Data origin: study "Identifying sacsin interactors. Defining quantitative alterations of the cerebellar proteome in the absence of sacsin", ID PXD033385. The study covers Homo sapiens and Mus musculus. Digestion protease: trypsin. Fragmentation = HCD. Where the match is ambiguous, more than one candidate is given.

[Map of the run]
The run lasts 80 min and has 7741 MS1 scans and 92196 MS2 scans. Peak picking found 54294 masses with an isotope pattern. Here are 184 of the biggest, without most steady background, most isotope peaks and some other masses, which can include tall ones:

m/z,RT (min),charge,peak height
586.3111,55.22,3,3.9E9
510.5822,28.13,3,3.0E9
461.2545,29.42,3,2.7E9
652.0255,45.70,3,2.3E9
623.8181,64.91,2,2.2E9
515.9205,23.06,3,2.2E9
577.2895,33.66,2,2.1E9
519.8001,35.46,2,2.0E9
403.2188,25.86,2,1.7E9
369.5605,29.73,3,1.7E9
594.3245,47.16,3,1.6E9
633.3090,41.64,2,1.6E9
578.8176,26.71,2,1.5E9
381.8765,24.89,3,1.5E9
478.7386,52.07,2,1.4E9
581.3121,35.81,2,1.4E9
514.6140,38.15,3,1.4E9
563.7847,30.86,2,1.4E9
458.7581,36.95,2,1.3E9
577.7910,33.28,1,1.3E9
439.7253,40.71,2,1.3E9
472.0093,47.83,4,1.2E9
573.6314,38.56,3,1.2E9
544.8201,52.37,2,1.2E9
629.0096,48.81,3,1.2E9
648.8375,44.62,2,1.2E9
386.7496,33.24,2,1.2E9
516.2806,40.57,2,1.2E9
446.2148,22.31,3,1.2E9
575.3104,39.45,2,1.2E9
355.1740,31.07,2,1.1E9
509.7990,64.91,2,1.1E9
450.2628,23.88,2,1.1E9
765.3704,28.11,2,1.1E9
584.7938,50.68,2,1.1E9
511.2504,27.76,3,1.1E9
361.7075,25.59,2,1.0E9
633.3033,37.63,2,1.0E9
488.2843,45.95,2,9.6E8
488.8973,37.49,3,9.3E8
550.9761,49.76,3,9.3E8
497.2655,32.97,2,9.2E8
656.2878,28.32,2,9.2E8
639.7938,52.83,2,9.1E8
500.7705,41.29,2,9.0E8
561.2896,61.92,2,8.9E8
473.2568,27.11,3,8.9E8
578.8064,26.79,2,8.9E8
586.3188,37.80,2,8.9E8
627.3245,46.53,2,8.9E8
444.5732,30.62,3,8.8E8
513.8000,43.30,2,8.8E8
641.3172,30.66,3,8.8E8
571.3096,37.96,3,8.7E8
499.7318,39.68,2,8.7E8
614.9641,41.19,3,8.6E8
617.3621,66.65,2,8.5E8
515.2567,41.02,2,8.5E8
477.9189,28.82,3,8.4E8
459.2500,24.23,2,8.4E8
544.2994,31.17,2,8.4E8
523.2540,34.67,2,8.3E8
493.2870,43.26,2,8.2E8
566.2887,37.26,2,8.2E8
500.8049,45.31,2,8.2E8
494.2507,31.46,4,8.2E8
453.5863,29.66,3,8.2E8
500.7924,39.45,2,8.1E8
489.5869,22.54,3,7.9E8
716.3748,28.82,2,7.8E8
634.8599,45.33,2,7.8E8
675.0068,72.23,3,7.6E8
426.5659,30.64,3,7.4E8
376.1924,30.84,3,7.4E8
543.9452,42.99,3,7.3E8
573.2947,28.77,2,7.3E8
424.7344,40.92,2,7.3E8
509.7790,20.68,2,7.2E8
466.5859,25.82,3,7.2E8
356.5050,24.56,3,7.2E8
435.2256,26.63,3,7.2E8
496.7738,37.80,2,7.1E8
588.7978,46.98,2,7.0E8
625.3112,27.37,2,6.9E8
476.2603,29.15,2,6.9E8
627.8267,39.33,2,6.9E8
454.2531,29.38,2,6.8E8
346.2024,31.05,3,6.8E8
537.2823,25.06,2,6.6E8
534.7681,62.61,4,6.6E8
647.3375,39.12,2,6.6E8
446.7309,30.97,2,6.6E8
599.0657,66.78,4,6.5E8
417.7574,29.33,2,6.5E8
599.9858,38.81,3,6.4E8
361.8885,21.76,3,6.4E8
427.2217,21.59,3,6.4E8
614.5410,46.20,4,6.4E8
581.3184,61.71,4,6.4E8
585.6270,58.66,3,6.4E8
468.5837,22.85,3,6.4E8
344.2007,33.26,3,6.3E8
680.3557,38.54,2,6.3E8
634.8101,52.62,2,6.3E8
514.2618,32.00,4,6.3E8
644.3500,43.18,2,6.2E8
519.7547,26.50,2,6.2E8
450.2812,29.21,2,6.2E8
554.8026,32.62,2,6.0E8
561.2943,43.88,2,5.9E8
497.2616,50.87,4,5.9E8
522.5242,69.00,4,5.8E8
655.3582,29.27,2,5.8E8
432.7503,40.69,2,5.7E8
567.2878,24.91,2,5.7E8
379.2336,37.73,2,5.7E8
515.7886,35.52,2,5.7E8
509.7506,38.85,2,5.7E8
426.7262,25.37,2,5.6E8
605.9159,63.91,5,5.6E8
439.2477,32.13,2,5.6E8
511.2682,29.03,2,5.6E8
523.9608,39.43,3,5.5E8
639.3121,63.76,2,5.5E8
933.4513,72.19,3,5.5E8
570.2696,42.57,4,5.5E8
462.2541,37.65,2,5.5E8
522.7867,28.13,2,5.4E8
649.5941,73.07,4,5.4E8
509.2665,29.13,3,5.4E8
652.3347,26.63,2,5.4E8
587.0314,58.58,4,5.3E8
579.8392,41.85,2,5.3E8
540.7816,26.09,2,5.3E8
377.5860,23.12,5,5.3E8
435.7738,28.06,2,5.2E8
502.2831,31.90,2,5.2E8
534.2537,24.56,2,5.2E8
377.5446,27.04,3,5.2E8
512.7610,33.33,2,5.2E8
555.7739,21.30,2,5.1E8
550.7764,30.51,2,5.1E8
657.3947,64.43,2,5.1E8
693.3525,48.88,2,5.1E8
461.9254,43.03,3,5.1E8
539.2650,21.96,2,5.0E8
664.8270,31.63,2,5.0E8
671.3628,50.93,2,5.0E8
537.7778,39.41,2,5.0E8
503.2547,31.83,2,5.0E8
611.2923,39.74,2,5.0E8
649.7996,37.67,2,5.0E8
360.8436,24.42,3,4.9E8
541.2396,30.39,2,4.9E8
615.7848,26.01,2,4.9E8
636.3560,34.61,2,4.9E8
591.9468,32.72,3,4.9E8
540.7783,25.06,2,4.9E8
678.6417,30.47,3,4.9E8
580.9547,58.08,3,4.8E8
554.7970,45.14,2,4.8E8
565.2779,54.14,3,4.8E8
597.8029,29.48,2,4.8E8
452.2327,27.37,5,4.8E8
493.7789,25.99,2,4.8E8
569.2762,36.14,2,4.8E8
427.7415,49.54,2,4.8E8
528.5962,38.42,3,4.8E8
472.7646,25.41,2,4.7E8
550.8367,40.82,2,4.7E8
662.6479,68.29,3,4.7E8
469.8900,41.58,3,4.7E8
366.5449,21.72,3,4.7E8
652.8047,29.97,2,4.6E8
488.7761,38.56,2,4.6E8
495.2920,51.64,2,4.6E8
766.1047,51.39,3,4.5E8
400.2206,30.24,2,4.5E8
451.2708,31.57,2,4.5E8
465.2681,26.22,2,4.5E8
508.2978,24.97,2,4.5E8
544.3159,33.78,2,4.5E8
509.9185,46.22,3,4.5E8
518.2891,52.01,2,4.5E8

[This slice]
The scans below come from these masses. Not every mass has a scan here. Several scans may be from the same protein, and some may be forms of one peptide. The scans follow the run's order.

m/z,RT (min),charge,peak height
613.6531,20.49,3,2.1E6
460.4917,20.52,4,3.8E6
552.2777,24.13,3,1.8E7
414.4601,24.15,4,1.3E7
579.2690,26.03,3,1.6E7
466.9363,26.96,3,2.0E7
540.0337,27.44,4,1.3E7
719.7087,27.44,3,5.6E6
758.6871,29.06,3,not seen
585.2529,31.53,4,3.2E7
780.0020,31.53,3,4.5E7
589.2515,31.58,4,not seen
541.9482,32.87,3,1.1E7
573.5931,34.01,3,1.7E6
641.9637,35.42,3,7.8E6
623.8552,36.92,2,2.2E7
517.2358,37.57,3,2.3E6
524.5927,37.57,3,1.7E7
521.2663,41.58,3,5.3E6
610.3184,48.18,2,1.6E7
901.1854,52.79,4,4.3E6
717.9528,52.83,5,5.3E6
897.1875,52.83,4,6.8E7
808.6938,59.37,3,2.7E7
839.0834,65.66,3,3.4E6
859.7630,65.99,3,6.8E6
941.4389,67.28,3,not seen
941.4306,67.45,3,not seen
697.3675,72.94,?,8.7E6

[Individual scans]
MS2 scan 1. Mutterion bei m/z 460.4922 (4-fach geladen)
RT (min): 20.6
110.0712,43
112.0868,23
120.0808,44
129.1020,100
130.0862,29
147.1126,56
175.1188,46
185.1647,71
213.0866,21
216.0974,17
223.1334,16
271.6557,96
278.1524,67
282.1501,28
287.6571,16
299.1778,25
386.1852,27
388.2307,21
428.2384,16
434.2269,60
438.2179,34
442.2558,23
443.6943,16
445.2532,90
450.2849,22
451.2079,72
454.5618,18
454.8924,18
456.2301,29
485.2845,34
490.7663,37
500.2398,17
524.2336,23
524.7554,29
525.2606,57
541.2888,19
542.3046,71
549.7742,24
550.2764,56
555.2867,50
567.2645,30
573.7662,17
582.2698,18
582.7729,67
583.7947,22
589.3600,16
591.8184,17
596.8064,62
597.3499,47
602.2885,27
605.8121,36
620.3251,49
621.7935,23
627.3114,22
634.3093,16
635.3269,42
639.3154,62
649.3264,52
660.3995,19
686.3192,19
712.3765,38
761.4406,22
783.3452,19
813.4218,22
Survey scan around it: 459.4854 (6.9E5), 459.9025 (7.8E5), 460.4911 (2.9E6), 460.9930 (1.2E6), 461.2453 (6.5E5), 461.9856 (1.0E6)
Fragment matches: R-NH3 immonium 112.0868; y1 175.1188; y6 2+ 271.6557; y4 388.2307; b8 2+ 434.2269; y5 445.2532; prec-NH3 4+ 456.2301; b9 2+ 490.7663; y6 542.3046; b10 2+ 555.2867; y12-H2O 2+ 583.7947; b11-H2O 2+ 596.8064; b11 2+ 605.8121; b12 2+ 649.3264; y8-H2O 712.3765
Possible identities:
- STRGPRPDLETSPGAAAR, 0.90
From: Capping protein, Arp2/3 and myosin-I linker protein 2 (Carmil2, Q3V3V9)

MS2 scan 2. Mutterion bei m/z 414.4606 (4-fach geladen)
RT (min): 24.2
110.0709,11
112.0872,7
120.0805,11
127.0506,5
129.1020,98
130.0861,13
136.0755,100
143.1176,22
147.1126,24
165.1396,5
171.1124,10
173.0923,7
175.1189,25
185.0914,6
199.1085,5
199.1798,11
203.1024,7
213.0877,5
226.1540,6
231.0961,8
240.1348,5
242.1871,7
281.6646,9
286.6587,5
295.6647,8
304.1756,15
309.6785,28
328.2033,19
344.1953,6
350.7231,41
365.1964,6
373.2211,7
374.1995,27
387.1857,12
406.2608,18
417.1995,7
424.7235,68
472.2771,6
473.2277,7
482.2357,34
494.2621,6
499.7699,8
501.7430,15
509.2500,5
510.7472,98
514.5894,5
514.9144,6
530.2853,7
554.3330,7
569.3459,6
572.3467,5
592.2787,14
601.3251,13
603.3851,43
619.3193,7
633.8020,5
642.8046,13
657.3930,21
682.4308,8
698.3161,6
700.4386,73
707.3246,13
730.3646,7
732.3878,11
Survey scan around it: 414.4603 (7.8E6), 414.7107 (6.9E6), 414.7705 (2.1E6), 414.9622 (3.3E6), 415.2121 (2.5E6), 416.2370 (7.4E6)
Fragment matches: R-NH3 immonium 112.0872; Y immonium 136.0755; y1 175.1189; int ET-CO 203.1024; int ET-H2O 213.0877; int ET 231.0961; b2 242.1871; y5 2+ 309.6785; y6-H2O 2+ 365.1964; y6 2+ 374.1995; y3-NH3 417.1995; y7 2+ 424.7235; b4 472.2771; y8-H2O 2+ 473.2277; y8 2+ 482.2357; y9-H2O 2+ 501.7430; y9 2+ 510.7472; y4-NH3 530.2853; y10 2+ 592.2787; y5-NH3 601.3251; y11-H2O 2+ 633.8020; y11 2+ 642.8046; y12-H2O 2+ 698.3161; y12 2+ 707.3246; y6-NH3 730.3646
Possible identities:
- IKETYGDTEAICRR, 0.99
From: Plasma membrane calcium-transporting ATPase 2 (Atp2b2, Q9R0K7)

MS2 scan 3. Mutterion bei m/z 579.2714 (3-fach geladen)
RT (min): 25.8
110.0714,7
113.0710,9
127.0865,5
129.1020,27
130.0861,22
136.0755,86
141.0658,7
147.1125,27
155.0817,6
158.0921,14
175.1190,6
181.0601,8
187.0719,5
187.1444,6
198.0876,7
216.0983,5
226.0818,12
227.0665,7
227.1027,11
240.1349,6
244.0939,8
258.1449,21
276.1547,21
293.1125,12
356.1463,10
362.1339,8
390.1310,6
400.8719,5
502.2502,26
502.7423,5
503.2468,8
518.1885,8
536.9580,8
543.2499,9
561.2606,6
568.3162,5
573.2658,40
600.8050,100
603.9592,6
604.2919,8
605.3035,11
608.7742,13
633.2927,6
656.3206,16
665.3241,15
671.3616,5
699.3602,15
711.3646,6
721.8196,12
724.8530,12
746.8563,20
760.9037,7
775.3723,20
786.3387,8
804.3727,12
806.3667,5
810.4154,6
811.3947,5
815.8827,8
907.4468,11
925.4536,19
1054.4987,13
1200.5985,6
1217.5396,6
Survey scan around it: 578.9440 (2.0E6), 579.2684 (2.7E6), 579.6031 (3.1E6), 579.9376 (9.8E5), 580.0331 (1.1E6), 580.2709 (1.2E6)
Fragment matches: y1-H2O 129.1020; y1-NH3 130.0861; Y immonium 136.0755; y1 147.1125; a2 216.0983; b2-H2O 226.0818; b2-NH3 227.0665; int EP 227.1027; b2 244.0939; y2-H2O 258.1449; y2 276.1547; int YE 293.1125; int PEE 356.1463; b3-NH3 390.1310; y4 502.2502; y8 2+ 502.7423; b4-H2O 518.1885; b9-H2O 2+ 543.2499; int PVRSQ 568.3162; prec-H2O 3+ 573.2658; y10 2+ 600.8050; b10-H2O 2+ 608.7742; y5 633.2927; y11-H2O 2+ 656.3206; y11 2+ 665.3241; int PVRSQM 699.3602; b12-H2O 2+ 721.8196; y12 2+ 746.8563; b13-H2O 2+ 786.3387; y13 2+ 804.3727; y10 1200.5985; b10-NH3 1217.5396
Possible identities:
- QDYEPVRSQMPEEK, 0.99
From: Plasma membrane calcium-transporting ATPase 2 (Atp2b2, Q9R0K7)

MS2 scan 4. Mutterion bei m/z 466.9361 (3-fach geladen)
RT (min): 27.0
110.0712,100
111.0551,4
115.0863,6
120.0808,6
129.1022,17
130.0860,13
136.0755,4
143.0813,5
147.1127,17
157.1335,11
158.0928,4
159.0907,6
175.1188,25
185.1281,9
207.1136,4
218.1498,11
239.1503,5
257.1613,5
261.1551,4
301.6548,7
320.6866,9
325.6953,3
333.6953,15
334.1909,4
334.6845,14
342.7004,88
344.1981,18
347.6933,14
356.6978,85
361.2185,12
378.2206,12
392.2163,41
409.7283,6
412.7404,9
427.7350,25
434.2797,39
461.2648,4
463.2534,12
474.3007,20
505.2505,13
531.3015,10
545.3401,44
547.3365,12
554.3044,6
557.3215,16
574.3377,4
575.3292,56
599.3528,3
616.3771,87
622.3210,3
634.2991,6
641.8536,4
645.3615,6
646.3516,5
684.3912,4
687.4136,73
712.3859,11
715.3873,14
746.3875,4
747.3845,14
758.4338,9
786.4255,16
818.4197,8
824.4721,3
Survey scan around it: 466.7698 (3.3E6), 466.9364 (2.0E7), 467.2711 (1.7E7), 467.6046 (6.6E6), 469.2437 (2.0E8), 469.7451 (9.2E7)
Fragment matches: H immonium 110.0712; int AA-CO 115.0863; b2-NH3 2+ 120.0808; int AA 143.0813; int AL-CO 157.1335; y1-NH3 158.0928; y1 175.1188; int AL 185.1281; b2-NH3 239.1503; y2-NH3 257.1613; b6-H2O 2+ 347.6933; b6 2+ 356.6978; y3 361.2185; b7 2+ 392.2163; y8 2+ 412.7404; b8 2+ 427.7350; prec-NH3 3+ 461.2648; b9 2+ 463.2534; y4 474.3007; y5 545.3401; a5 547.3365; b11-H2O 2+ 554.3044; b5-H2O 557.3215; b5 575.3292; y6-NH3 599.3528; y6 616.3771; y12-NH3 2+ 641.8536; a6 684.3912; y7 687.4136; b6 712.3859; y8 824.4721
Possible identities:
- VRFATHAAALSVR, 0.99
From: Splicing factor, proline- and glutamine-rich (Sfpq, Q8VIJ6)

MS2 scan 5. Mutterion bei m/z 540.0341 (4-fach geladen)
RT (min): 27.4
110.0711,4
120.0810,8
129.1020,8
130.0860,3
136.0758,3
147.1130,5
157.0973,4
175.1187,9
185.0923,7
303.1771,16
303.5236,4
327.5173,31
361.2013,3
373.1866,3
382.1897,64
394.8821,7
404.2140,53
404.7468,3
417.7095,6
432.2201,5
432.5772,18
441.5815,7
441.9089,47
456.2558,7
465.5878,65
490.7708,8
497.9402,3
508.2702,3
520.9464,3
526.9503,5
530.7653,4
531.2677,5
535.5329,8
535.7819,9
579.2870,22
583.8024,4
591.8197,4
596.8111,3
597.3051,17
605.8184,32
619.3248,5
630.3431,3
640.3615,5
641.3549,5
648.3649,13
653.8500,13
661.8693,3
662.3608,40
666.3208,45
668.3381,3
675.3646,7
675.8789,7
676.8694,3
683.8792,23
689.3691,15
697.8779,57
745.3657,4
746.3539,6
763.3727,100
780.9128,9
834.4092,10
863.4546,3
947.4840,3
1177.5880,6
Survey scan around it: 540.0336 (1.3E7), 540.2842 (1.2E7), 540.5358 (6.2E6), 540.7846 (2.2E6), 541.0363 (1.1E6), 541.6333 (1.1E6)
Fragment matches: F immonium 120.0810; int PS-CO 157.0973; y1 175.1187; int PS 185.0923; y2 303.1771; b8 3+ 327.5173; b9 3+ 361.2013; y6-H2O 2+ 373.1866; y6 2+ 382.1897; b10 3+ 404.2140; b6 2+ 404.7468; y7 2+ 417.7095; y3 432.2201; b11 3+ 441.9089; int LERG 456.2558; b12 3+ 465.5878; b8 2+ 490.7708; b13 3+ 497.9402; b14 3+ 526.9503; prec-H2O 4+ 535.5329; prec-NH3 4+ 535.7819; y4 579.2870; b10-H2O 2+ 596.8111; b10-NH3 2+ 597.3051; b10 2+ 605.8184; b11-NH3 2+ 653.8500; b11 2+ 662.3608; y5 666.3208; int PLERGD 668.3381; b12-NH3 2+ 689.3691; b12 2+ 697.8779; y6-H2O 745.3657; y6 763.3727; b14-H2O 2+ 780.9128; y7 834.4092; b15 2+ 863.4546; y10 1177.5880
Possible identities:
- RRPLERGDTELAPSFEQR, 0.99
From: Capping protein, Arp2/3 and myosin-I linker protein 2 (Carmil2, Q3V3V9)

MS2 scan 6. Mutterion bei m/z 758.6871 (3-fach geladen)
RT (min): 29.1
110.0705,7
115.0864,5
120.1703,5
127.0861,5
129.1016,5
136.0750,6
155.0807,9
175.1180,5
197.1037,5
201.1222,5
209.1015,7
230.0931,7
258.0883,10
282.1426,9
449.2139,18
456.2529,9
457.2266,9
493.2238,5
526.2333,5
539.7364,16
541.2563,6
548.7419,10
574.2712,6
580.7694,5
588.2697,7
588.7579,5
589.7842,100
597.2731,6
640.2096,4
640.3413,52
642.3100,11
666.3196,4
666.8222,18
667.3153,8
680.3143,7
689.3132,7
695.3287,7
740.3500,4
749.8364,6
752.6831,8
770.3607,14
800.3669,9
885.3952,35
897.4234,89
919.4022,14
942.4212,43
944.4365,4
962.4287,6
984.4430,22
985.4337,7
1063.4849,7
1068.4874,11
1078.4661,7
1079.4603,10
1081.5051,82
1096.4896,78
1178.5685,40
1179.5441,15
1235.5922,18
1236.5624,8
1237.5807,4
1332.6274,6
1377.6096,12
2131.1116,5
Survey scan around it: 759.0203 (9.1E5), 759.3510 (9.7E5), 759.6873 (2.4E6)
Fragment matches: int GP-CO 127.0861; int GP 155.0807; y1 175.1180; b2-NH3 197.1037; int PC(cam)-CO 230.0931; int PC(cam) 258.0883; int PPS 282.1426; y8 2+ 449.2139; y4 456.2529; b4 457.2266; b11-H2O 2+ 539.7364; y10 2+ 541.2563; b11 2+ 548.7419; y11-H2O 2+ 580.7694; b12-H2O 2+ 588.2697; b12-NH3 2+ 588.7579; y11 2+ 589.7842; b12 2+ 597.2731; y6 640.3413; b6 642.3100; y13 2+ 666.8222; b14-H2O 2+ 680.3143; b14 2+ 689.3132; y14 2+ 695.3287; prec-H2O 3+ 752.6831; b7 770.3607; y7 800.3669; b8 885.3952; y8 897.4234; b9 942.4212; y9 984.4430; y10-H2O 1063.4849; a11 1068.4874; b11-H2O 1078.4661; b11-NH3 1079.4603; y10 1081.5051; b11 1096.4896; y11 1178.5685; y12 1235.5922; y13 1332.6274; b14 1377.6096
Possible identities:
- GRGWGQQDGPGPPSPC(cam)PSPSPR, 0.99
From: Capping protein, Arp2/3 and myosin-I linker protein 2 (Carmil2, Q3V3V9)

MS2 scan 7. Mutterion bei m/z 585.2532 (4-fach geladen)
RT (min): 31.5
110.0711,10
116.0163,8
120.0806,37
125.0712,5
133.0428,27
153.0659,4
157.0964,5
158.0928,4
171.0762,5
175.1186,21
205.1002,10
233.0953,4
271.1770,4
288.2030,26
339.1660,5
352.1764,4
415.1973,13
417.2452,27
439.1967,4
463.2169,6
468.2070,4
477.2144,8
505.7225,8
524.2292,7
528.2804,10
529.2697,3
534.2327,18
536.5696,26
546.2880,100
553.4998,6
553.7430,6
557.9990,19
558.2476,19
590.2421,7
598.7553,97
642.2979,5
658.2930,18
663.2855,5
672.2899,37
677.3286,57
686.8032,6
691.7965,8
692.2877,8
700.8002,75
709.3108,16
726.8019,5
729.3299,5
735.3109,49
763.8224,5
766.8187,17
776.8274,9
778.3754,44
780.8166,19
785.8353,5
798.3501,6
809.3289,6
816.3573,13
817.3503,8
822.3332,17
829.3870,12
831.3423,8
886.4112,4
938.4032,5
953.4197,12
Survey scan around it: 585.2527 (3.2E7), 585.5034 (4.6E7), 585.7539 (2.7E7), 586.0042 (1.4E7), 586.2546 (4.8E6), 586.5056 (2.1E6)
Fragment matches: H immonium 110.0711; F immonium 120.0806; C(cam) immonium 133.0428; y1-NH3 158.0928; y1 175.1186; int TM-CO 205.1002; int TM 233.0953; y2-NH3 271.1770; y2 288.2030; y5 2+ 339.1660; y3 417.2452; b8-H2O 2+ 468.2070; b8 2+ 477.2144; b9 2+ 505.7225; y4-H2O 528.2804; b10 2+ 534.2327; y4 546.2880; b11-NH3 2+ 590.2421; b11 2+ 598.7553; b5 642.2979; b12-H2O 2+ 663.2855; b12 2+ 672.2899; y5 677.3286; b13-H2O 2+ 691.7965; b13-NH3 2+ 692.2877; b13 2+ 700.8002; b6 729.3299; y6 778.3754; b14 2+ 780.8166; b7-H2O 798.3501; b7 816.3573; b15-H2O 2+ 822.3332; b15 2+ 831.3423; y7 938.4032; b8 953.4197
Possible identities:
- NQRNESSHGGEFGC(cam)TMEELR, 0.99
From: Plasma membrane calcium-transporting ATPase 2 (Atp2b2, Q9R0K7)

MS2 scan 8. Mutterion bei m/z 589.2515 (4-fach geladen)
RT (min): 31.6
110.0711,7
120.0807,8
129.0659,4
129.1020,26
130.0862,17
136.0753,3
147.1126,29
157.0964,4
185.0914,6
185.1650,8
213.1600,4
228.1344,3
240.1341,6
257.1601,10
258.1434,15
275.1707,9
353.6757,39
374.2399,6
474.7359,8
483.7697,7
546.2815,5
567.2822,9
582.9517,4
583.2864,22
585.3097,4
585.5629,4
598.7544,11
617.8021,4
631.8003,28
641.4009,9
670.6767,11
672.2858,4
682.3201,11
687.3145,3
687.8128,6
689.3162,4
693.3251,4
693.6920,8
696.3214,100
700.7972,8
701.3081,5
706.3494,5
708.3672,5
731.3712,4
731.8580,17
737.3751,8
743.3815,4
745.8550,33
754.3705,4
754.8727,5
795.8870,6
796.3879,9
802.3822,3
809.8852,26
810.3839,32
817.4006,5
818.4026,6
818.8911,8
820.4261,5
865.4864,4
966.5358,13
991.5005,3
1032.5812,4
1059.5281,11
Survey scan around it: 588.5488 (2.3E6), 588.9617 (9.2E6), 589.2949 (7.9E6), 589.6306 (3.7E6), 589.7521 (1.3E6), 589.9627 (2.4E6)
Against scan 7, this peptide measures about 15.99 Da heavier. Shared peaks include scan 7's b11 2+, b12 2+, b13 2+ and y4. Shifted by that mass: that scan's y5 to 693.3251.
Fragment matches: H immonium 110.0711; F immonium 120.0807; y4 546.2815; b11 2+ 598.7544; b12 2+ 672.2858; y5 693.3251; b13 2+ 700.7972
Possible identities:
- NQRNESSHGGEFGC(cam)TM(ox)EELR, 0.90
From: Plasma membrane calcium-transporting ATPase 2 (Atp2b2, Q9R0K7)

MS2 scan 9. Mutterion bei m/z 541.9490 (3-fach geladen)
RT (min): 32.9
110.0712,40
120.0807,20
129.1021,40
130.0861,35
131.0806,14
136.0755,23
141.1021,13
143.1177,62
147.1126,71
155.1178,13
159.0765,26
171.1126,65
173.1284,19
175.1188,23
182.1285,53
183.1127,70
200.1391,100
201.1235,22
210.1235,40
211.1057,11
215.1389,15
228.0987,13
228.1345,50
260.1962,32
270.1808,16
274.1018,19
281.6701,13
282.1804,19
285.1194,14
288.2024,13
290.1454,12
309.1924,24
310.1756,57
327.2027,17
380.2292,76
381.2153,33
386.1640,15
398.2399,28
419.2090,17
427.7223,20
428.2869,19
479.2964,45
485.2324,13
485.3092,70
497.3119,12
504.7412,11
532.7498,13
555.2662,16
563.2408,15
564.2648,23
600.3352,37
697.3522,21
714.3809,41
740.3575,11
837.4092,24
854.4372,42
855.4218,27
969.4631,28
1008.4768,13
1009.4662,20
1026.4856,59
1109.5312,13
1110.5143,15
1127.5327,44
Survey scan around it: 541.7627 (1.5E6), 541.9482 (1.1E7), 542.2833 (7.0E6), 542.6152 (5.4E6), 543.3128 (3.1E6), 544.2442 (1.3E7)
Fragment matches: y1-H2O 129.1021; y1-NH3 130.0861; int TG-CO 131.0806; int VA-CO 143.1177; y1 147.1126; int TG 159.0765; int VA 171.1126; int VT-CO 173.1284; int VT-H2O 183.1127; a2 200.1391; int VT 201.1235; b2-H2O 210.1235; b2-NH3 211.1057; b2 228.1345; y2 260.1962; int VVA 270.1808; int TGD 274.1018; int PAL 282.1804; b3-H2O 309.1924; b3-NH3 310.1756; b3 327.2027; b4-H2O 380.2292; b4-NH3 381.2153; b4 398.2399; y9-NH3 2+ 419.2090; y9 2+ 427.7223; y4 428.2869; b5-H2O 479.2964; y10 2+ 485.2324; y5 485.3092; b5 497.3119; y11-H2O 2+ 504.7412; y12-H2O 2+ 555.2662; y12 2+ 564.2648; y6 600.3352; y7-NH3 697.3522; y7 714.3809; y9-NH3 837.4092; y9 854.4372; y10 969.4631; y11-H2O 1008.4768; y11-NH3 1009.4662; y11 1026.4856; y12-H2O 1109.5312; y12-NH3 1110.5143; y12 1127.5327
Possible identities:
- QVVAVTGDGT(-h2o)NDGPALK, 0.85
From: Plasma membrane calcium-transporting ATPase 2 (Atp2b2, Q9R0K7) (or a close relative)

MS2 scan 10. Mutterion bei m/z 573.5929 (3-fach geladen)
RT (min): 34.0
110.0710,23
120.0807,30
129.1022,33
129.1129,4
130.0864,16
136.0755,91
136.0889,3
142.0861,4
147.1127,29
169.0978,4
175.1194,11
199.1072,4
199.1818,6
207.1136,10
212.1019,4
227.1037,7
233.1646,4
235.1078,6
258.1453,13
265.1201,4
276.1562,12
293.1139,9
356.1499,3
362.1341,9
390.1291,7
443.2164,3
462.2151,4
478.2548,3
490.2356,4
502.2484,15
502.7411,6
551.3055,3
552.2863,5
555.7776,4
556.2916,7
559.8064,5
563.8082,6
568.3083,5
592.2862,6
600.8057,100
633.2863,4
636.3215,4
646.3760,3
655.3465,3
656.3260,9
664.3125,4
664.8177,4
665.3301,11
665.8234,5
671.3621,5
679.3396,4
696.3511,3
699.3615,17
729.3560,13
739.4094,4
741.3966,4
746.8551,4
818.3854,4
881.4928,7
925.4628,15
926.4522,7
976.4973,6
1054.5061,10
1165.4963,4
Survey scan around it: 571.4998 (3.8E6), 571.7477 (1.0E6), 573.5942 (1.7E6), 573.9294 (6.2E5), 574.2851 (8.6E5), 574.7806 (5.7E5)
Against scan 3, this peptide measures about 17.04 Da lighter. Shared peaks include that scan's y1, y2, y4, y5, y8 2+, y10 2+, y11 2+ and y12 2+.
Fragment matches: y1-H2O 129.1022; R immonium 129.1129; y1-NH3 130.0864; Y immonium 136.0755; y1 147.1127; int EP-CO 199.1072; int EP 227.1037; y2-H2O 258.1453; int YE-CO 265.1201; y2 276.1562; int YE 293.1139; a3 362.1341; b3 390.1291; y4 502.2484; y8 2+ 502.7411; y9 2+ 552.2863; y10-NH3 2+ 592.2862; y10 2+ 600.8057; y5 633.2863; y11-H2O 2+ 656.3260; y11 2+ 665.3301; int PVRSQM 699.3615; y12 2+ 746.8551
Possible identities:
- (pyro)-QDYEPVRSQMPEEK, 0.99
From: Plasma membrane calcium-transporting ATPase 2 (Atp2b2, Q9R0K7)

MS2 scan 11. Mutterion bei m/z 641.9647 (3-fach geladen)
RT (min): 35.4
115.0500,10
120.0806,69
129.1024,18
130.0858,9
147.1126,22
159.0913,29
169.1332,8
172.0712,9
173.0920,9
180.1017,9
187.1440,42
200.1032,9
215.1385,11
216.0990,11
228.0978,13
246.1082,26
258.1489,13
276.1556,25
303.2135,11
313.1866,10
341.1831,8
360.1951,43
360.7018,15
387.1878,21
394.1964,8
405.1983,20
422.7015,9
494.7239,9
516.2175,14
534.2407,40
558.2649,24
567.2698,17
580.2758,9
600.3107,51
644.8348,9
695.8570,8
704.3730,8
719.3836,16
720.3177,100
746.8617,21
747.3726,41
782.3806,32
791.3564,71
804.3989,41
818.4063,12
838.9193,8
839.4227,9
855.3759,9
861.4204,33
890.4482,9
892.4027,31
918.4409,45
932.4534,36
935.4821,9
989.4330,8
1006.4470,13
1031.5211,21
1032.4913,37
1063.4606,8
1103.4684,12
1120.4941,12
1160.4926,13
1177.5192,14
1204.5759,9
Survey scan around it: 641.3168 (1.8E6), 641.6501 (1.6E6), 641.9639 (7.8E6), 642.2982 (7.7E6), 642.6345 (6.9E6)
Fragment matches: int GG 115.0500; F immonium 120.0806; y1-H2O 129.1024; y1-NH3 130.0858; y1 147.1126; W immonium 159.0913; int GN 172.0712; int TA 173.0920; a2 187.1440; b2 215.1385; int NT 216.0990; y2 276.1556; y3-H2O 387.1878; y3 405.1983; b8-NH3 2+ 422.7015; y8-H2O 2+ 494.7239; y4 534.2407; b11-H2O 2+ 558.2649; b11 2+ 567.2698; b5 600.3107; a6 719.3836; y5 720.3177; b6 747.3726; y6 791.3564; b7 804.3989; y15 2+ 855.3759; b8 861.4204; a9 890.4482; y7 892.4027; b9 918.4409; y8 1006.4470; b10 1032.4913; y9 1063.4606; y10-NH3 1103.4684; y10 1120.4941; y11-NH3 1160.4926; y11 1177.5192; b12 1204.5759
Possible identities:
- TIRDNFGGGNTAWEEEK, 0.99
From: Protein disulfide isomerase Creld1 (Creld1, Q91XD7)

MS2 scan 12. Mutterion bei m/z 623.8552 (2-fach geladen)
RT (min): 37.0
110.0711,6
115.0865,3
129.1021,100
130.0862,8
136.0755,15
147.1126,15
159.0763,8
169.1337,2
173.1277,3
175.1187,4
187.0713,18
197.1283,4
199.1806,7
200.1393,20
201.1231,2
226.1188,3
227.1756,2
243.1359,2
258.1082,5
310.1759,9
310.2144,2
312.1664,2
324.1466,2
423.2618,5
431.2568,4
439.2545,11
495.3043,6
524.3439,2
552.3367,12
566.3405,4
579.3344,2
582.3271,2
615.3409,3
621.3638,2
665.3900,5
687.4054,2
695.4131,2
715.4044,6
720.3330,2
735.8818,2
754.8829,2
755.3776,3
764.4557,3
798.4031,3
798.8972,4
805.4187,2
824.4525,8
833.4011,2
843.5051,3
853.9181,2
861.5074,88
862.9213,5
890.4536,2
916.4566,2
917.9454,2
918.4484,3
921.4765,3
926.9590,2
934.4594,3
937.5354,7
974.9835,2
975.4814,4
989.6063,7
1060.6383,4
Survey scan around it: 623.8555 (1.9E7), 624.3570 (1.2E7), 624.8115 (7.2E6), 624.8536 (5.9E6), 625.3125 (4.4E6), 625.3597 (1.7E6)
Fragment matches: y1-H2O 129.1021; y1-NH3 130.0862; Y immonium 136.0755; y1 147.1126; a2 159.0763; int PV-CO 169.1337; b2 187.0713; int PV 197.1283; int AK 200.1393; int IE 243.1359; b3 258.1082; y2 310.1759; int PVI 310.2144; y3 423.2618; y7 2+ 431.2568; int PVIE 439.2545; y8 2+ 495.3043; int PVIEL 552.3367; y10 2+ 566.3405; b6 582.3271; prec-NH3 2+ 615.3409; y5 665.3900; b7 695.4131; int PVIELY 715.4044; y6 764.4557; b8 824.4525; y7-H2O 843.5051; y7 861.5074; b9 937.5354; y8 989.6063; y9 1060.6383
Possible identities:
- DAAKPVIELYK, 0.99
From: Adenylate kinase 4, mitochondrial (Ak4, Q9WUR9)

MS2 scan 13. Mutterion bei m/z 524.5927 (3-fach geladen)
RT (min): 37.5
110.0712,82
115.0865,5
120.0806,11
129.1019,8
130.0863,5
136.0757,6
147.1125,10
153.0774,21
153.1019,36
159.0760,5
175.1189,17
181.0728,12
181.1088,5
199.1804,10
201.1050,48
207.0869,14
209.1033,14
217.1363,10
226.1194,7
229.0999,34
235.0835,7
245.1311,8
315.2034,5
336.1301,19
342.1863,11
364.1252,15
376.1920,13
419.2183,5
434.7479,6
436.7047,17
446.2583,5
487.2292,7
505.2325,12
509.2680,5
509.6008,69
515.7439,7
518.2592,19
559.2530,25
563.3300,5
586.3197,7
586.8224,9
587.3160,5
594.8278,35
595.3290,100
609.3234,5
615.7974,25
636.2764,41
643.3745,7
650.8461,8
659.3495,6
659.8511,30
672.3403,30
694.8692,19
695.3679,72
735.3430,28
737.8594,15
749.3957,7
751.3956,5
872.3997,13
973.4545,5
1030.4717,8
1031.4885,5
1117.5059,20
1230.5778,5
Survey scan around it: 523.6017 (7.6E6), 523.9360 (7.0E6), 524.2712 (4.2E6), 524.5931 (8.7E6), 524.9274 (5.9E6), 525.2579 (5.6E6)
Fragment matches: H immonium 110.0712; int GT 159.0760; y1 175.1189; a2 201.1050; int ML-CO 217.1363; b2 229.0999; int ML 245.1311; b3 342.1863; y4 376.1920; b8 2+ 419.2183; y8 2+ 436.7047; y9 2+ 487.2292; y5 505.2325; y10 2+ 515.7439; y11 2+ 559.2530; y12 2+ 615.7974; y6 636.2764; y13 2+ 672.3403; y7 735.3430; y14 2+ 737.8594; y8 872.3997; y9 973.4545; y10 1030.4717; y11 1117.5059; y12 1230.5778
Possible identities:
- PMLLSGTHVMEGSGR, 0.99
From: Plasma membrane calcium-transporting ATPase 2 (Atp2b2, Q9R0K7) (or a close relative)

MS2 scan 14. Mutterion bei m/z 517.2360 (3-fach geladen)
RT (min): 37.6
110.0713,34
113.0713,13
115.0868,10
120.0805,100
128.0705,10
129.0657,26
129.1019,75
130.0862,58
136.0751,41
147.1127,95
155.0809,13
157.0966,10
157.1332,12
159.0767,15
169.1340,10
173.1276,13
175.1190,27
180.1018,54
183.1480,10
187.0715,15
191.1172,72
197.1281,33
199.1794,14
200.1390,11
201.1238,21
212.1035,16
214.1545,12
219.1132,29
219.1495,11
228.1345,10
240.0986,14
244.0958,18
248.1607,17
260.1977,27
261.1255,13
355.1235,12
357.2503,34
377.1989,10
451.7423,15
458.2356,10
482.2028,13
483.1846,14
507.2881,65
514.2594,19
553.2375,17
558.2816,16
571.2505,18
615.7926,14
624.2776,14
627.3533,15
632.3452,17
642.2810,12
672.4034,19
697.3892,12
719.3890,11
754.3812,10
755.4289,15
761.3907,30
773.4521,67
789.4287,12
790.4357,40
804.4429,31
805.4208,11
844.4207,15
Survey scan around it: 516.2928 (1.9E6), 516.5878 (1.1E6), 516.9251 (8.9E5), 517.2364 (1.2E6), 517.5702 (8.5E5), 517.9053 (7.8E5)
Fragment matches: y1-H2O 129.1019; y1-NH3 130.0862; y1 147.1127; b2-NH3 240.0986; int DGA 244.0958; y2 260.1977; b3-NH3 355.1235; y3 357.2503; b5-H2O 482.2028; b5-NH3 483.1846; b6-H2O 553.2375; b6 571.2505; b7-H2O 624.2776; y5 632.3452; b7 642.2810; y6-CH4SO 697.3892; y6 761.3907; y7-CH4SO 844.4207
Possible identities:
- QQDGAAAM(ox)EM(ox)QPLK, 0.99
From: Plasma membrane calcium-transporting ATPase 2 (Atp2b2, Q9R0K7)

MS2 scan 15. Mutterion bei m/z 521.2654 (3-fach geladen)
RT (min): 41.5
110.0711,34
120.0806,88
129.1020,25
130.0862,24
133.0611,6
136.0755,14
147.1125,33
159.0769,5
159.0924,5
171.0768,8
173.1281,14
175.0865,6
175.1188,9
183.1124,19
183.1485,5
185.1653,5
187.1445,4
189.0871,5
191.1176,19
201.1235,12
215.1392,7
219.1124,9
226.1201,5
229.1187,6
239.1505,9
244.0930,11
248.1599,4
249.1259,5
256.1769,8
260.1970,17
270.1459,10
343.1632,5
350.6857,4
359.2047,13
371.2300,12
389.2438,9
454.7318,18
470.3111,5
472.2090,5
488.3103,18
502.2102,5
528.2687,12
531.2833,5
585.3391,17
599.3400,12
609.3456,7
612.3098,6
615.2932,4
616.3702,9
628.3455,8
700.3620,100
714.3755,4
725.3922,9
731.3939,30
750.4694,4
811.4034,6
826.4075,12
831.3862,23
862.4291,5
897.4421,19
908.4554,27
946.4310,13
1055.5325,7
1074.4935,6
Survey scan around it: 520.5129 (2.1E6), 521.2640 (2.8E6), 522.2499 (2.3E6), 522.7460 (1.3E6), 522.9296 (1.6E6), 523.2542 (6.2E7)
Fragment matches: b2-NH3 2+ 120.0806; y1-H2O 129.1020; y1-NH3 130.0862; y1 147.1125; int IT-CO 187.1445; int VE-CO 201.1235; int IT 215.1392; int VE 229.1187; b2-NH3 239.1505; int DQ 244.0930; b2 256.1769; y2 260.1970; int DQV 343.1632; b6 2+ 350.6857; y3-H2O 371.2300; y3 389.2438; b4 470.3111; y4 488.3103; b5 585.3391; y5-NH3 599.3400; y5 616.3702; b6 700.3620; y6-NH3 714.3755; y6 731.3939; y7 862.4291; b8 946.4310; b9 1074.4935
Possible identities:
- VRITDDMDQVELK, 0.99
From: DnaJ homolog subfamily A member 4 (Dnaja4, Q9JMC3)
Further peaks fit a co-eluting peptide: FASTVFPSDHIPSR [z=3] - y1 175.1188; b2 219.1124; y3 359.2047; y5 609.3456; y7 811.4034; y8 908.4554; y9 1055.5325

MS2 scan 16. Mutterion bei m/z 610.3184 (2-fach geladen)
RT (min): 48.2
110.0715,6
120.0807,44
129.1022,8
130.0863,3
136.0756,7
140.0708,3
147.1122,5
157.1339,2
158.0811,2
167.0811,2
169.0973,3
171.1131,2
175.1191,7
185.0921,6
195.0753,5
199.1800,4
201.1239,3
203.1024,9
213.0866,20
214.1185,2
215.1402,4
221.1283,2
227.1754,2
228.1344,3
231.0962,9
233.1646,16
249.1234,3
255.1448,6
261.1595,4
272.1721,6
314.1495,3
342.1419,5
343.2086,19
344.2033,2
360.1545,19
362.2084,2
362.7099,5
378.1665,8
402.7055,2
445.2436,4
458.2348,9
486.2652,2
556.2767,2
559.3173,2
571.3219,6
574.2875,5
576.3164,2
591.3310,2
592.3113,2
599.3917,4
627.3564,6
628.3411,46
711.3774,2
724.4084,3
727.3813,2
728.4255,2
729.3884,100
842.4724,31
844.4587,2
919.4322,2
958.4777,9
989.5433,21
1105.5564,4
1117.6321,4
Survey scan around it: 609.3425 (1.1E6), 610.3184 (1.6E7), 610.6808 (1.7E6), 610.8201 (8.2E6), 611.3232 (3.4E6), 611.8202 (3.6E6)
Fragment matches: F immonium 120.0807; int AP 169.0973; int GL 171.1131; y1 175.1191; a2 203.1024; b2-H2O 213.0866; int IT 215.1402; int TF-CO 221.1283; b2 231.0962; int FI-CO 233.1646; int TF 249.1234; y2-NH3 255.1448; int FI 261.1595; y2 272.1721; y3 343.2086; b3-H2O 360.1545; int TFI 362.2084; b3 378.1665; y4 458.2348; y9-H2O 2+ 486.2652; y5 571.3219; b5-H2O 574.2875; y6 628.3411; y7-H2O 711.3774; y7 729.3884; y8 842.4724; y9 989.5433
Possible identities:
- ETFITGLDAPR, 0.99
From: Tenascin (Tnc, Q80YX1)

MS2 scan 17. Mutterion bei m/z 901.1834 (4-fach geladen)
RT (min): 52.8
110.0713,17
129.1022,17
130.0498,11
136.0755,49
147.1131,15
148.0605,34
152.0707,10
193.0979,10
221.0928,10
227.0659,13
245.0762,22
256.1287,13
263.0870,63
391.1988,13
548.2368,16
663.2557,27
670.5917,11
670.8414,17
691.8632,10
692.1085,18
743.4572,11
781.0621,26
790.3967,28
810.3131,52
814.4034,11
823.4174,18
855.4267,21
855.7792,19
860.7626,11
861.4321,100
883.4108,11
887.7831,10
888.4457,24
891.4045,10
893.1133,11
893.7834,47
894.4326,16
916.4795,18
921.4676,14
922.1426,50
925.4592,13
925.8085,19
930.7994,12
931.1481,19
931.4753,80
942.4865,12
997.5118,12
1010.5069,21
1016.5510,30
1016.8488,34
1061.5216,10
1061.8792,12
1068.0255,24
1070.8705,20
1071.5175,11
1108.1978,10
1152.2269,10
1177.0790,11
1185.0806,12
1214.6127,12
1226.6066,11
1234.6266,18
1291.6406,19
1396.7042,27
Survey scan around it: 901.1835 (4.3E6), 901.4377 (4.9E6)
Fragment matches: H immonium 110.0713; y1-H2O 130.0498; Y immonium 136.0755; y1 148.0605; int GY-CO 193.0979; int GY 221.0928; y2-H2O 245.0762; int PTG 256.1287; y2 263.0870; int PTGYE 548.2368; b6 743.4572; b20 3+ 790.3967; y7 810.3131; b21 3+ 823.4174; b22 3+ 861.4321; b23 3+ 893.7834; b24 3+ 931.4753; b16 2+ 942.4865; b26 3+ 997.5118; b18 2+ 1068.0255; b28 3+ 1070.8705; b30 3+ 1152.2269; b20 2+ 1185.0806; b10 1214.6127; b21 2+ 1234.6266; b22 2+ 1291.6406; b24 2+ 1396.7042
Possible identities:
- IRTKPFPW(ox)GDGNHTLFHNPHVNPLPTGYEDE, 0.25
- IRTKPFP(ox)WGDGNHTLFHNPHVNPLPTGYEDE, 0.05
From: Cytochrome c oxidase subunit 6A1, mitochondrial (Cox6a1, P43024), if the peptide is right

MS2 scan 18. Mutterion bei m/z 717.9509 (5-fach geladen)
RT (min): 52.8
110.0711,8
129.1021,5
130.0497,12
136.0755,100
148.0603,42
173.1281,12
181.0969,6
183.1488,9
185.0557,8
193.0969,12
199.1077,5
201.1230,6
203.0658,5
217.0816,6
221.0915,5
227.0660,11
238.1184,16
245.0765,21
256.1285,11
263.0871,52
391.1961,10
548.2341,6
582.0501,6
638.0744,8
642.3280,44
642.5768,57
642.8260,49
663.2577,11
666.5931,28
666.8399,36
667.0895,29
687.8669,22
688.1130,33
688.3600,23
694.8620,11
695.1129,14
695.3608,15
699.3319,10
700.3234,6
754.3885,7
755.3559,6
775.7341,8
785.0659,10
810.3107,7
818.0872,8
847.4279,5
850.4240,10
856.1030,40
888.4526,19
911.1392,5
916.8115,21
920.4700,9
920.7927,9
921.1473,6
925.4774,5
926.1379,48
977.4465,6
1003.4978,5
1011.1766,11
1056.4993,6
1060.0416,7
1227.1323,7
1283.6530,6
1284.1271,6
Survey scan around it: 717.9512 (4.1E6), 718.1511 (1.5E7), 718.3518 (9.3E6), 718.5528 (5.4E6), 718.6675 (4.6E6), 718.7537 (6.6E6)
Fragment matches: H immonium 110.0711; y1-H2O 130.0497; Y immonium 136.0755; y1 148.0603; int PTG-H2O 238.1184; y2-H2O 245.0765; int PTG 256.1285; y2 263.0871; int PTGYE 548.2341; b20 3+ 785.0659; y7 810.3107; b21 3+ 818.0872; b22 3+ 856.1030; b23 3+ 888.4526; b16-H2O 2+ 925.4774; b24 3+ 926.1379; b27 3+ 1011.1766; b18 2+ 1060.0416; b22 2+ 1283.6530
Possible identities:
- IRTKPFPWGDGNHTLFHNPHVNPLPTGYEDE, 0.90
From: Cytochrome c oxidase subunit 6A1, mitochondrial (Cox6a1, P43024)

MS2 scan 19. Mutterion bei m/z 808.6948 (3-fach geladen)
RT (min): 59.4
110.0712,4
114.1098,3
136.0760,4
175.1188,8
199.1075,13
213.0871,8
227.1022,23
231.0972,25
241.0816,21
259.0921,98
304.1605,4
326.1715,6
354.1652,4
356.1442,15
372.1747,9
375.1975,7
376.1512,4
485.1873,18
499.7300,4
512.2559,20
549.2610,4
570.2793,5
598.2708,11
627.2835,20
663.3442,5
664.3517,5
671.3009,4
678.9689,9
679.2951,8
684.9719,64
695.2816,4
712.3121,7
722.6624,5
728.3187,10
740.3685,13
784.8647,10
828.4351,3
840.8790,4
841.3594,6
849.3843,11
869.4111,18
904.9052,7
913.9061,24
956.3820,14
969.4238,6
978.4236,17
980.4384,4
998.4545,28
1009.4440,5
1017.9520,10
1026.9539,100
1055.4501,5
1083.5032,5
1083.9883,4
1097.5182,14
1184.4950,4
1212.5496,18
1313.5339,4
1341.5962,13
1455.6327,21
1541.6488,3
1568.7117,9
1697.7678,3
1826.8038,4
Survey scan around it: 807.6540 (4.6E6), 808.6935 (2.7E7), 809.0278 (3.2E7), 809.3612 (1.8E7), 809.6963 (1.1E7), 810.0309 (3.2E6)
Fragment matches: H immonium 110.0712; y1 175.1188; int PE-CO 199.1075; int PE 227.1022; a2 231.0972; b2-H2O 241.0816; b2 259.0921; y2 304.1605; b3-H2O 354.1652; int PEE 356.1442; b3 372.1747; y3 375.1975; int PEEE 485.1873; y8 2+ 499.7300; y4 512.2559; y9 2+ 549.2610; a5 570.2793; b5 598.2708; y5 627.2835; y11 2+ 671.3009; y17 3+ 684.9719; int PEEELN 712.3121; y18 3+ 722.6624; y12 2+ 728.3187; y6 740.3685; y13 2+ 784.8647; y14-NH3 2+ 840.8790; y14 2+ 849.3843; y7 869.4111; y15-H2O 2+ 904.9052; y15 2+ 913.9061; y16 2+ 978.4236; y8-H2O 980.4384; y8 998.4545; y17-H2O 2+ 1017.9520; y17 2+ 1026.9539; y9 1097.5182; y11 1341.5962; y12 1455.6327; y13 1568.7117; y14 1697.7678; y15 1826.8038
Possible identities:
- EEIPEEELNEDVEEIDHAER, 0.99
From: Plasma membrane calcium-transporting ATPase 2 (Atp2b2, Q9R0K7)

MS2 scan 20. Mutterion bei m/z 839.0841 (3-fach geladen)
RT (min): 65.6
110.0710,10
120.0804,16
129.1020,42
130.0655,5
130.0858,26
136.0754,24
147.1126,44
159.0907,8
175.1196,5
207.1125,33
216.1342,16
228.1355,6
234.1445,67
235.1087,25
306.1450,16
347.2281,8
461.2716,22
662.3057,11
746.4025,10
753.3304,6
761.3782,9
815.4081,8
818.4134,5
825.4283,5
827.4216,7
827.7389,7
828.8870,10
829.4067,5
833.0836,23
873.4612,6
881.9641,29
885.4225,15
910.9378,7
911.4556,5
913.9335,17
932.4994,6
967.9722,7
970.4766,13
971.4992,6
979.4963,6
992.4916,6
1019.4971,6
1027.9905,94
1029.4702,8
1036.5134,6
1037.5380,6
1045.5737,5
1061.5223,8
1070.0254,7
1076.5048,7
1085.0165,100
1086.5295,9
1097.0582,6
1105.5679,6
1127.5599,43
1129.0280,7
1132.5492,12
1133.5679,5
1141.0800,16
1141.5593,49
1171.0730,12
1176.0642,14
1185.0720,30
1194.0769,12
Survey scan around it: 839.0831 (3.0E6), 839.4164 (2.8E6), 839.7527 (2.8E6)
Fragment matches: F immonium 120.0804; y1-H2O 129.1020; y1-NH3 130.0858; Y immonium 136.0754; y1 147.1126; W immonium 159.0907; a2 207.1125; y2-H2O 216.1342; int NL 228.1355; y2 234.1445; b2 235.1087; b3 306.1450; y3 347.2281; y4 461.2716; b12 2+ 662.3057; y7 746.4025; b8 753.3304; y21 3+ 815.4081; b14 2+ 828.8870; prec-H2O 3+ 833.0836; y14-NH3 2+ 873.4612; y14 2+ 881.9641; b15 2+ 885.4225; b16 2+ 913.9335; y16 2+ 967.9722; b17 2+ 970.4766; b18 2+ 1027.9905; y9 1045.5737; y18-NH3 2+ 1061.5223; y18 2+ 1070.0254; b19-NH3 2+ 1076.5048; b19 2+ 1085.0165; y19-NH3 2+ 1097.0582; y19 2+ 1105.5679; b20-H2O 2+ 1132.5492; y20 2+ 1141.0800; b20 2+ 1141.5593; b21-H2O 2+ 1176.0642; b21 2+ 1185.0720
Possible identities:
- AYAAGFGDRREEFWLGLDNLSK, 0.99
From: Tenascin (Tnc, Q80YX1)

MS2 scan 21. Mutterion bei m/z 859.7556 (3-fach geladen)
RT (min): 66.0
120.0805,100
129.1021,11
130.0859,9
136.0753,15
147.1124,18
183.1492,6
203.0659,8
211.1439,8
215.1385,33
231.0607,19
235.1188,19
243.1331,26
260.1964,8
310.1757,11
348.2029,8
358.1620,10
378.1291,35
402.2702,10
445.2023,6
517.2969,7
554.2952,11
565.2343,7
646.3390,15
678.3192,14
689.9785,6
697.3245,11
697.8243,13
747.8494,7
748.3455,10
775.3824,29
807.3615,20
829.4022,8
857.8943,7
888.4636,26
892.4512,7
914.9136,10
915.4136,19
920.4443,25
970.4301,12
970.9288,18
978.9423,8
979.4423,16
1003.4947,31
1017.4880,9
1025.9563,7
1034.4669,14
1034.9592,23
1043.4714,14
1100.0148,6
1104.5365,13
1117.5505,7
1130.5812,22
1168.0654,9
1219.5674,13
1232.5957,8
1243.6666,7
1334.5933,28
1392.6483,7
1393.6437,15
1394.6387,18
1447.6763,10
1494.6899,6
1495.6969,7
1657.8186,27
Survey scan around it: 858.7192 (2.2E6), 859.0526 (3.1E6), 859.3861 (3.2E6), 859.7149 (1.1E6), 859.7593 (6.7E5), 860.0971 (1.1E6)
Fragment matches: y1-H2O 129.1021; y1-NH3 130.0859; y1 147.1124; int IP-CO 183.1492; int DS 203.0659; int IP 211.1439; a2 215.1385; int DD 231.0607; int PH 235.1188; b2 243.1331; y2 260.1964; int PHI 348.2029; b3 358.1620; y4 402.2702; y5 517.2969; y6 646.3390; y7 775.3824; b7 807.3615; y15 2+ 829.4022; y8 888.4636; a8 892.4512; b8 920.4443; y9 1003.4947; y10 1104.5365; b10 1130.5812; y21 2+ 1168.0654; y11 1219.5674; y22 2+ 1232.5957; b11 1243.6666; y12 1334.5933; y13 1447.6763; y15 1657.8186
Possible identities:
- IEDSQPHIPLIDDTDLEEDAALK, 0.99
From: Plasma membrane calcium-transporting ATPase 2 (Atp2b2, Q9R0K7)

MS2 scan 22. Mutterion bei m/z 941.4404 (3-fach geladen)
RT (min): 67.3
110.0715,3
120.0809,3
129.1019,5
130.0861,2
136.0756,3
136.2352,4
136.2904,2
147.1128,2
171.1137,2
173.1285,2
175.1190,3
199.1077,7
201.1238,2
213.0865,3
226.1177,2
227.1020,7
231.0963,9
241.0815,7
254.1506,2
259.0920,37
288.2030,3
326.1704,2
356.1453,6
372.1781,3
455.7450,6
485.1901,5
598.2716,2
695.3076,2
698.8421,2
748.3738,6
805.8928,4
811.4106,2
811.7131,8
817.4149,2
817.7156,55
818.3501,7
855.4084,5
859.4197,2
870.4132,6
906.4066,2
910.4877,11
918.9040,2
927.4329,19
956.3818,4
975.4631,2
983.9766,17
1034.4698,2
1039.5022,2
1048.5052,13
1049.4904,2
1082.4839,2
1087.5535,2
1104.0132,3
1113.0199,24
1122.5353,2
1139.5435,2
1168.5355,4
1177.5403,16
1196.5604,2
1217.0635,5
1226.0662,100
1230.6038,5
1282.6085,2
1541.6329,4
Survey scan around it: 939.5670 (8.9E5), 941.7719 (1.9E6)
Relative to scan 19, the neutral mass is about 398.24 Da heavier. The peaks in common include scan 19's b2, b3, b5 and y1. Shifted by that mass, divided by the ion's charge: that scan's y4 to 910.4877 (y7 here), y8 2+ to 698.8421 (y11 2+ here), y9 2+ to 748.3738 (y12 2+ here), y11 2+ to 870.4132 (y14 2+ here), y12 2+ to 927.4329 (y15 2+ here).
Fragment matches: H immonium 110.0715; y1 175.1190; int PE-CO 199.1077; int PE 227.1020; a2 231.0963; b2-H2O 241.0815; b2 259.0920; y2 288.2030; int PEE 356.1453; b3 372.1781; y7 2+ 455.7450; int PEEE 485.1901; b5 598.2716; y11 2+ 698.8421; y12 2+ 748.3738; y13 2+ 805.8928; y20 3+ 817.7156; y21 3+ 855.4084; y14 2+ 870.4132; y7 910.4877; y15 2+ 927.4329; y16-NH3 2+ 975.4631; y16 2+ 983.9766; y17-H2O 2+ 1039.5022; y17 2+ 1048.5052; y18-H2O 2+ 1104.0132; y18 2+ 1113.0199; y19-H2O 2+ 1168.5355; y19 2+ 1177.5403; y20-H2O 2+ 1217.0635; y20 2+ 1226.0662; y21 2+ 1282.6085
Possible identities:
- EEIPEEELNEDVEEIDHAERELR, 0.99
From: Plasma membrane calcium-transporting ATPase 2 (Atp2b2, Q9R0K7)

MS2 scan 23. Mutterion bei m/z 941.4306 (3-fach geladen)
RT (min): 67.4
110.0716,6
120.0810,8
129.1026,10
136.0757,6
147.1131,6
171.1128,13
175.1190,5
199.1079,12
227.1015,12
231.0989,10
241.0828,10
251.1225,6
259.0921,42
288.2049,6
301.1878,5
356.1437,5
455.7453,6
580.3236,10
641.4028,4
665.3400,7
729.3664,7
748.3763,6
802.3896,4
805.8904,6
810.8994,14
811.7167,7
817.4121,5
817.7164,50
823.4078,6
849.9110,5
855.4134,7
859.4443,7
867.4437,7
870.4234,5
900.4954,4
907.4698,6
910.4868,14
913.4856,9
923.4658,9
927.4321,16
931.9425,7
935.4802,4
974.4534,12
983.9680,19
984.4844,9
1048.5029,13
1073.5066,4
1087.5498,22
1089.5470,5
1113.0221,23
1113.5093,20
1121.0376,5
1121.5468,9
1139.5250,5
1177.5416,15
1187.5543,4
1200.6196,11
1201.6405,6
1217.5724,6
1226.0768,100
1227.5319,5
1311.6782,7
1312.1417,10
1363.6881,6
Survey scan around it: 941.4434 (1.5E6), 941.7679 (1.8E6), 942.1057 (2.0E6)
Same precursor as scan 22 and at about the same time. Shared peaks include that scan's y15 2+, y16 2+, y17 2+, y18 2+, y19 2+, y20 2+, y20 3+ and y21 3+.
Fragment matches: H immonium 110.0716; y1 175.1190; int PE-CO 199.1079; int PE 227.1015; a2 231.0989; b2-H2O 241.0828; b2 259.0921; y2 288.2049; int PEE 356.1437; y7 2+ 455.7453; y12 2+ 748.3763; y13 2+ 805.8904; y20 3+ 817.7164; y21 3+ 855.4134; y14 2+ 870.4234; y7 910.4868; y15 2+ 927.4321; y16 2+ 983.9680; y17 2+ 1048.5029; y18 2+ 1113.0221; y19 2+ 1177.5416; y20-NH3 2+ 1217.5724; y20 2+ 1226.0768
Possible identities:
- EEIPEEELNEDVEEIDHAERELR, 0.90
From: Plasma membrane calcium-transporting ATPase 2 (Atp2b2, Q9R0K7)

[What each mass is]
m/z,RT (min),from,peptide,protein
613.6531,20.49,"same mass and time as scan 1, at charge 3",STRGPRPDLETSPGAAAR,Carmil2
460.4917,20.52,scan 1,STRGPRPDLETSPGAAAR,Carmil2
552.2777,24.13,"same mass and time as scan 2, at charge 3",IKETYGDTEAICRR,Atp2b2
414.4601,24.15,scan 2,IKETYGDTEAICRR,Atp2b2
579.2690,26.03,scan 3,QDYEPVRSQMPEEK,Atp2b2
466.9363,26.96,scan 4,VRFATHAAALSVR,Sfpq
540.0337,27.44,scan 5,RRPLERGDTELAPSFEQR,Carmil2
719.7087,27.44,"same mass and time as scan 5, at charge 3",RRPLERGDTELAPSFEQR,Carmil2
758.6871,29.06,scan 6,GRGWGQQDGPGPPSPC(cam)PSPSPR,Carmil2
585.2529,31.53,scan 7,NQRNESSHGGEFGC(cam)TMEELR,Atp2b2
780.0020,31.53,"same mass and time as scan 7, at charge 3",NQRNESSHGGEFGC(cam)TMEELR,Atp2b2
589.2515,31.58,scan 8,NQRNESSHGGEFGC(cam)TM(ox)EELR,Atp2b2
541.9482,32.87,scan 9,QVVAVTGDGT(-h2o)NDGPALK,Atp2b2 (or a close relative)
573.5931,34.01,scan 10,(pyro)-QDYEPVRSQMPEEK,Atp2b2
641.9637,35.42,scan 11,TIRDNFGGGNTAWEEEK,Creld1
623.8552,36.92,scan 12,DAAKPVIELYK,Ak4
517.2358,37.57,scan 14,QQDGAAAM(ox)EM(ox)QPLK,Atp2b2
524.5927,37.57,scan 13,PMLLSGTHVMEGSGR,Atp2b2 (or a close relative)
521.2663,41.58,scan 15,VRITDDMDQVELK,Dnaja4
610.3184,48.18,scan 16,ETFITGLDAPR,Tnc
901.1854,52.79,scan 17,IRTKPFPW(ox)GDGNHTLFHNPHVNPLPTGYEDE (only a guess),"Cox6a1, if the peptide is right"
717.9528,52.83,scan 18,IRTKPFPWGDGNHTLFHNPHVNPLPTGYEDE,Cox6a1
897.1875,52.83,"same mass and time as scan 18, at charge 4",IRTKPFPWGDGNHTLFHNPHVNPLPTGYEDE,Cox6a1
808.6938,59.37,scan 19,EEIPEEELNEDVEEIDHAER,Atp2b2
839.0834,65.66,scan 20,AYAAGFGDRREEFWLGLDNLSK,Tnc
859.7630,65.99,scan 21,IEDSQPHIPLIDDTDLEEDAALK,Atp2b2
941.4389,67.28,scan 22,EEIPEEELNEDVEEIDHAERELR,Atp2b2
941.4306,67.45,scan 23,EEIPEEELNEDVEEIDHAERELR,Atp2b2
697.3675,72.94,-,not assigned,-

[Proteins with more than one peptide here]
- Scans 1, 5 and 6: 3 peptides of Capping protein, Arp2/3 and myosin-I linker protein 2 (Carmil2, Q3V3V9). These scans cover residues 997-1014, 1083-1100 and 1190-1211 of its 1296 residues.
- Scans 2, 3, 7, 8, 9, 10, 13, 14, 19, 21, 22 and 23: 9 peptides of Plasma membrane calcium-transporting ATPase 2 (Atp2b2, Q9R0K7). These scans cover residues 13-32, 46-59, 256-270, 305-318, 537-550, 768-784, 1057-1079 and 1130-1152 of its 1198 residues. 2 of the peptides could also come from a close relative.
- Scans 16 and 20: 2 peptides of Tenascin (Tnc, Q80YX1). These scans cover residues 887-897 and 1951-1972 of its 2110 residues.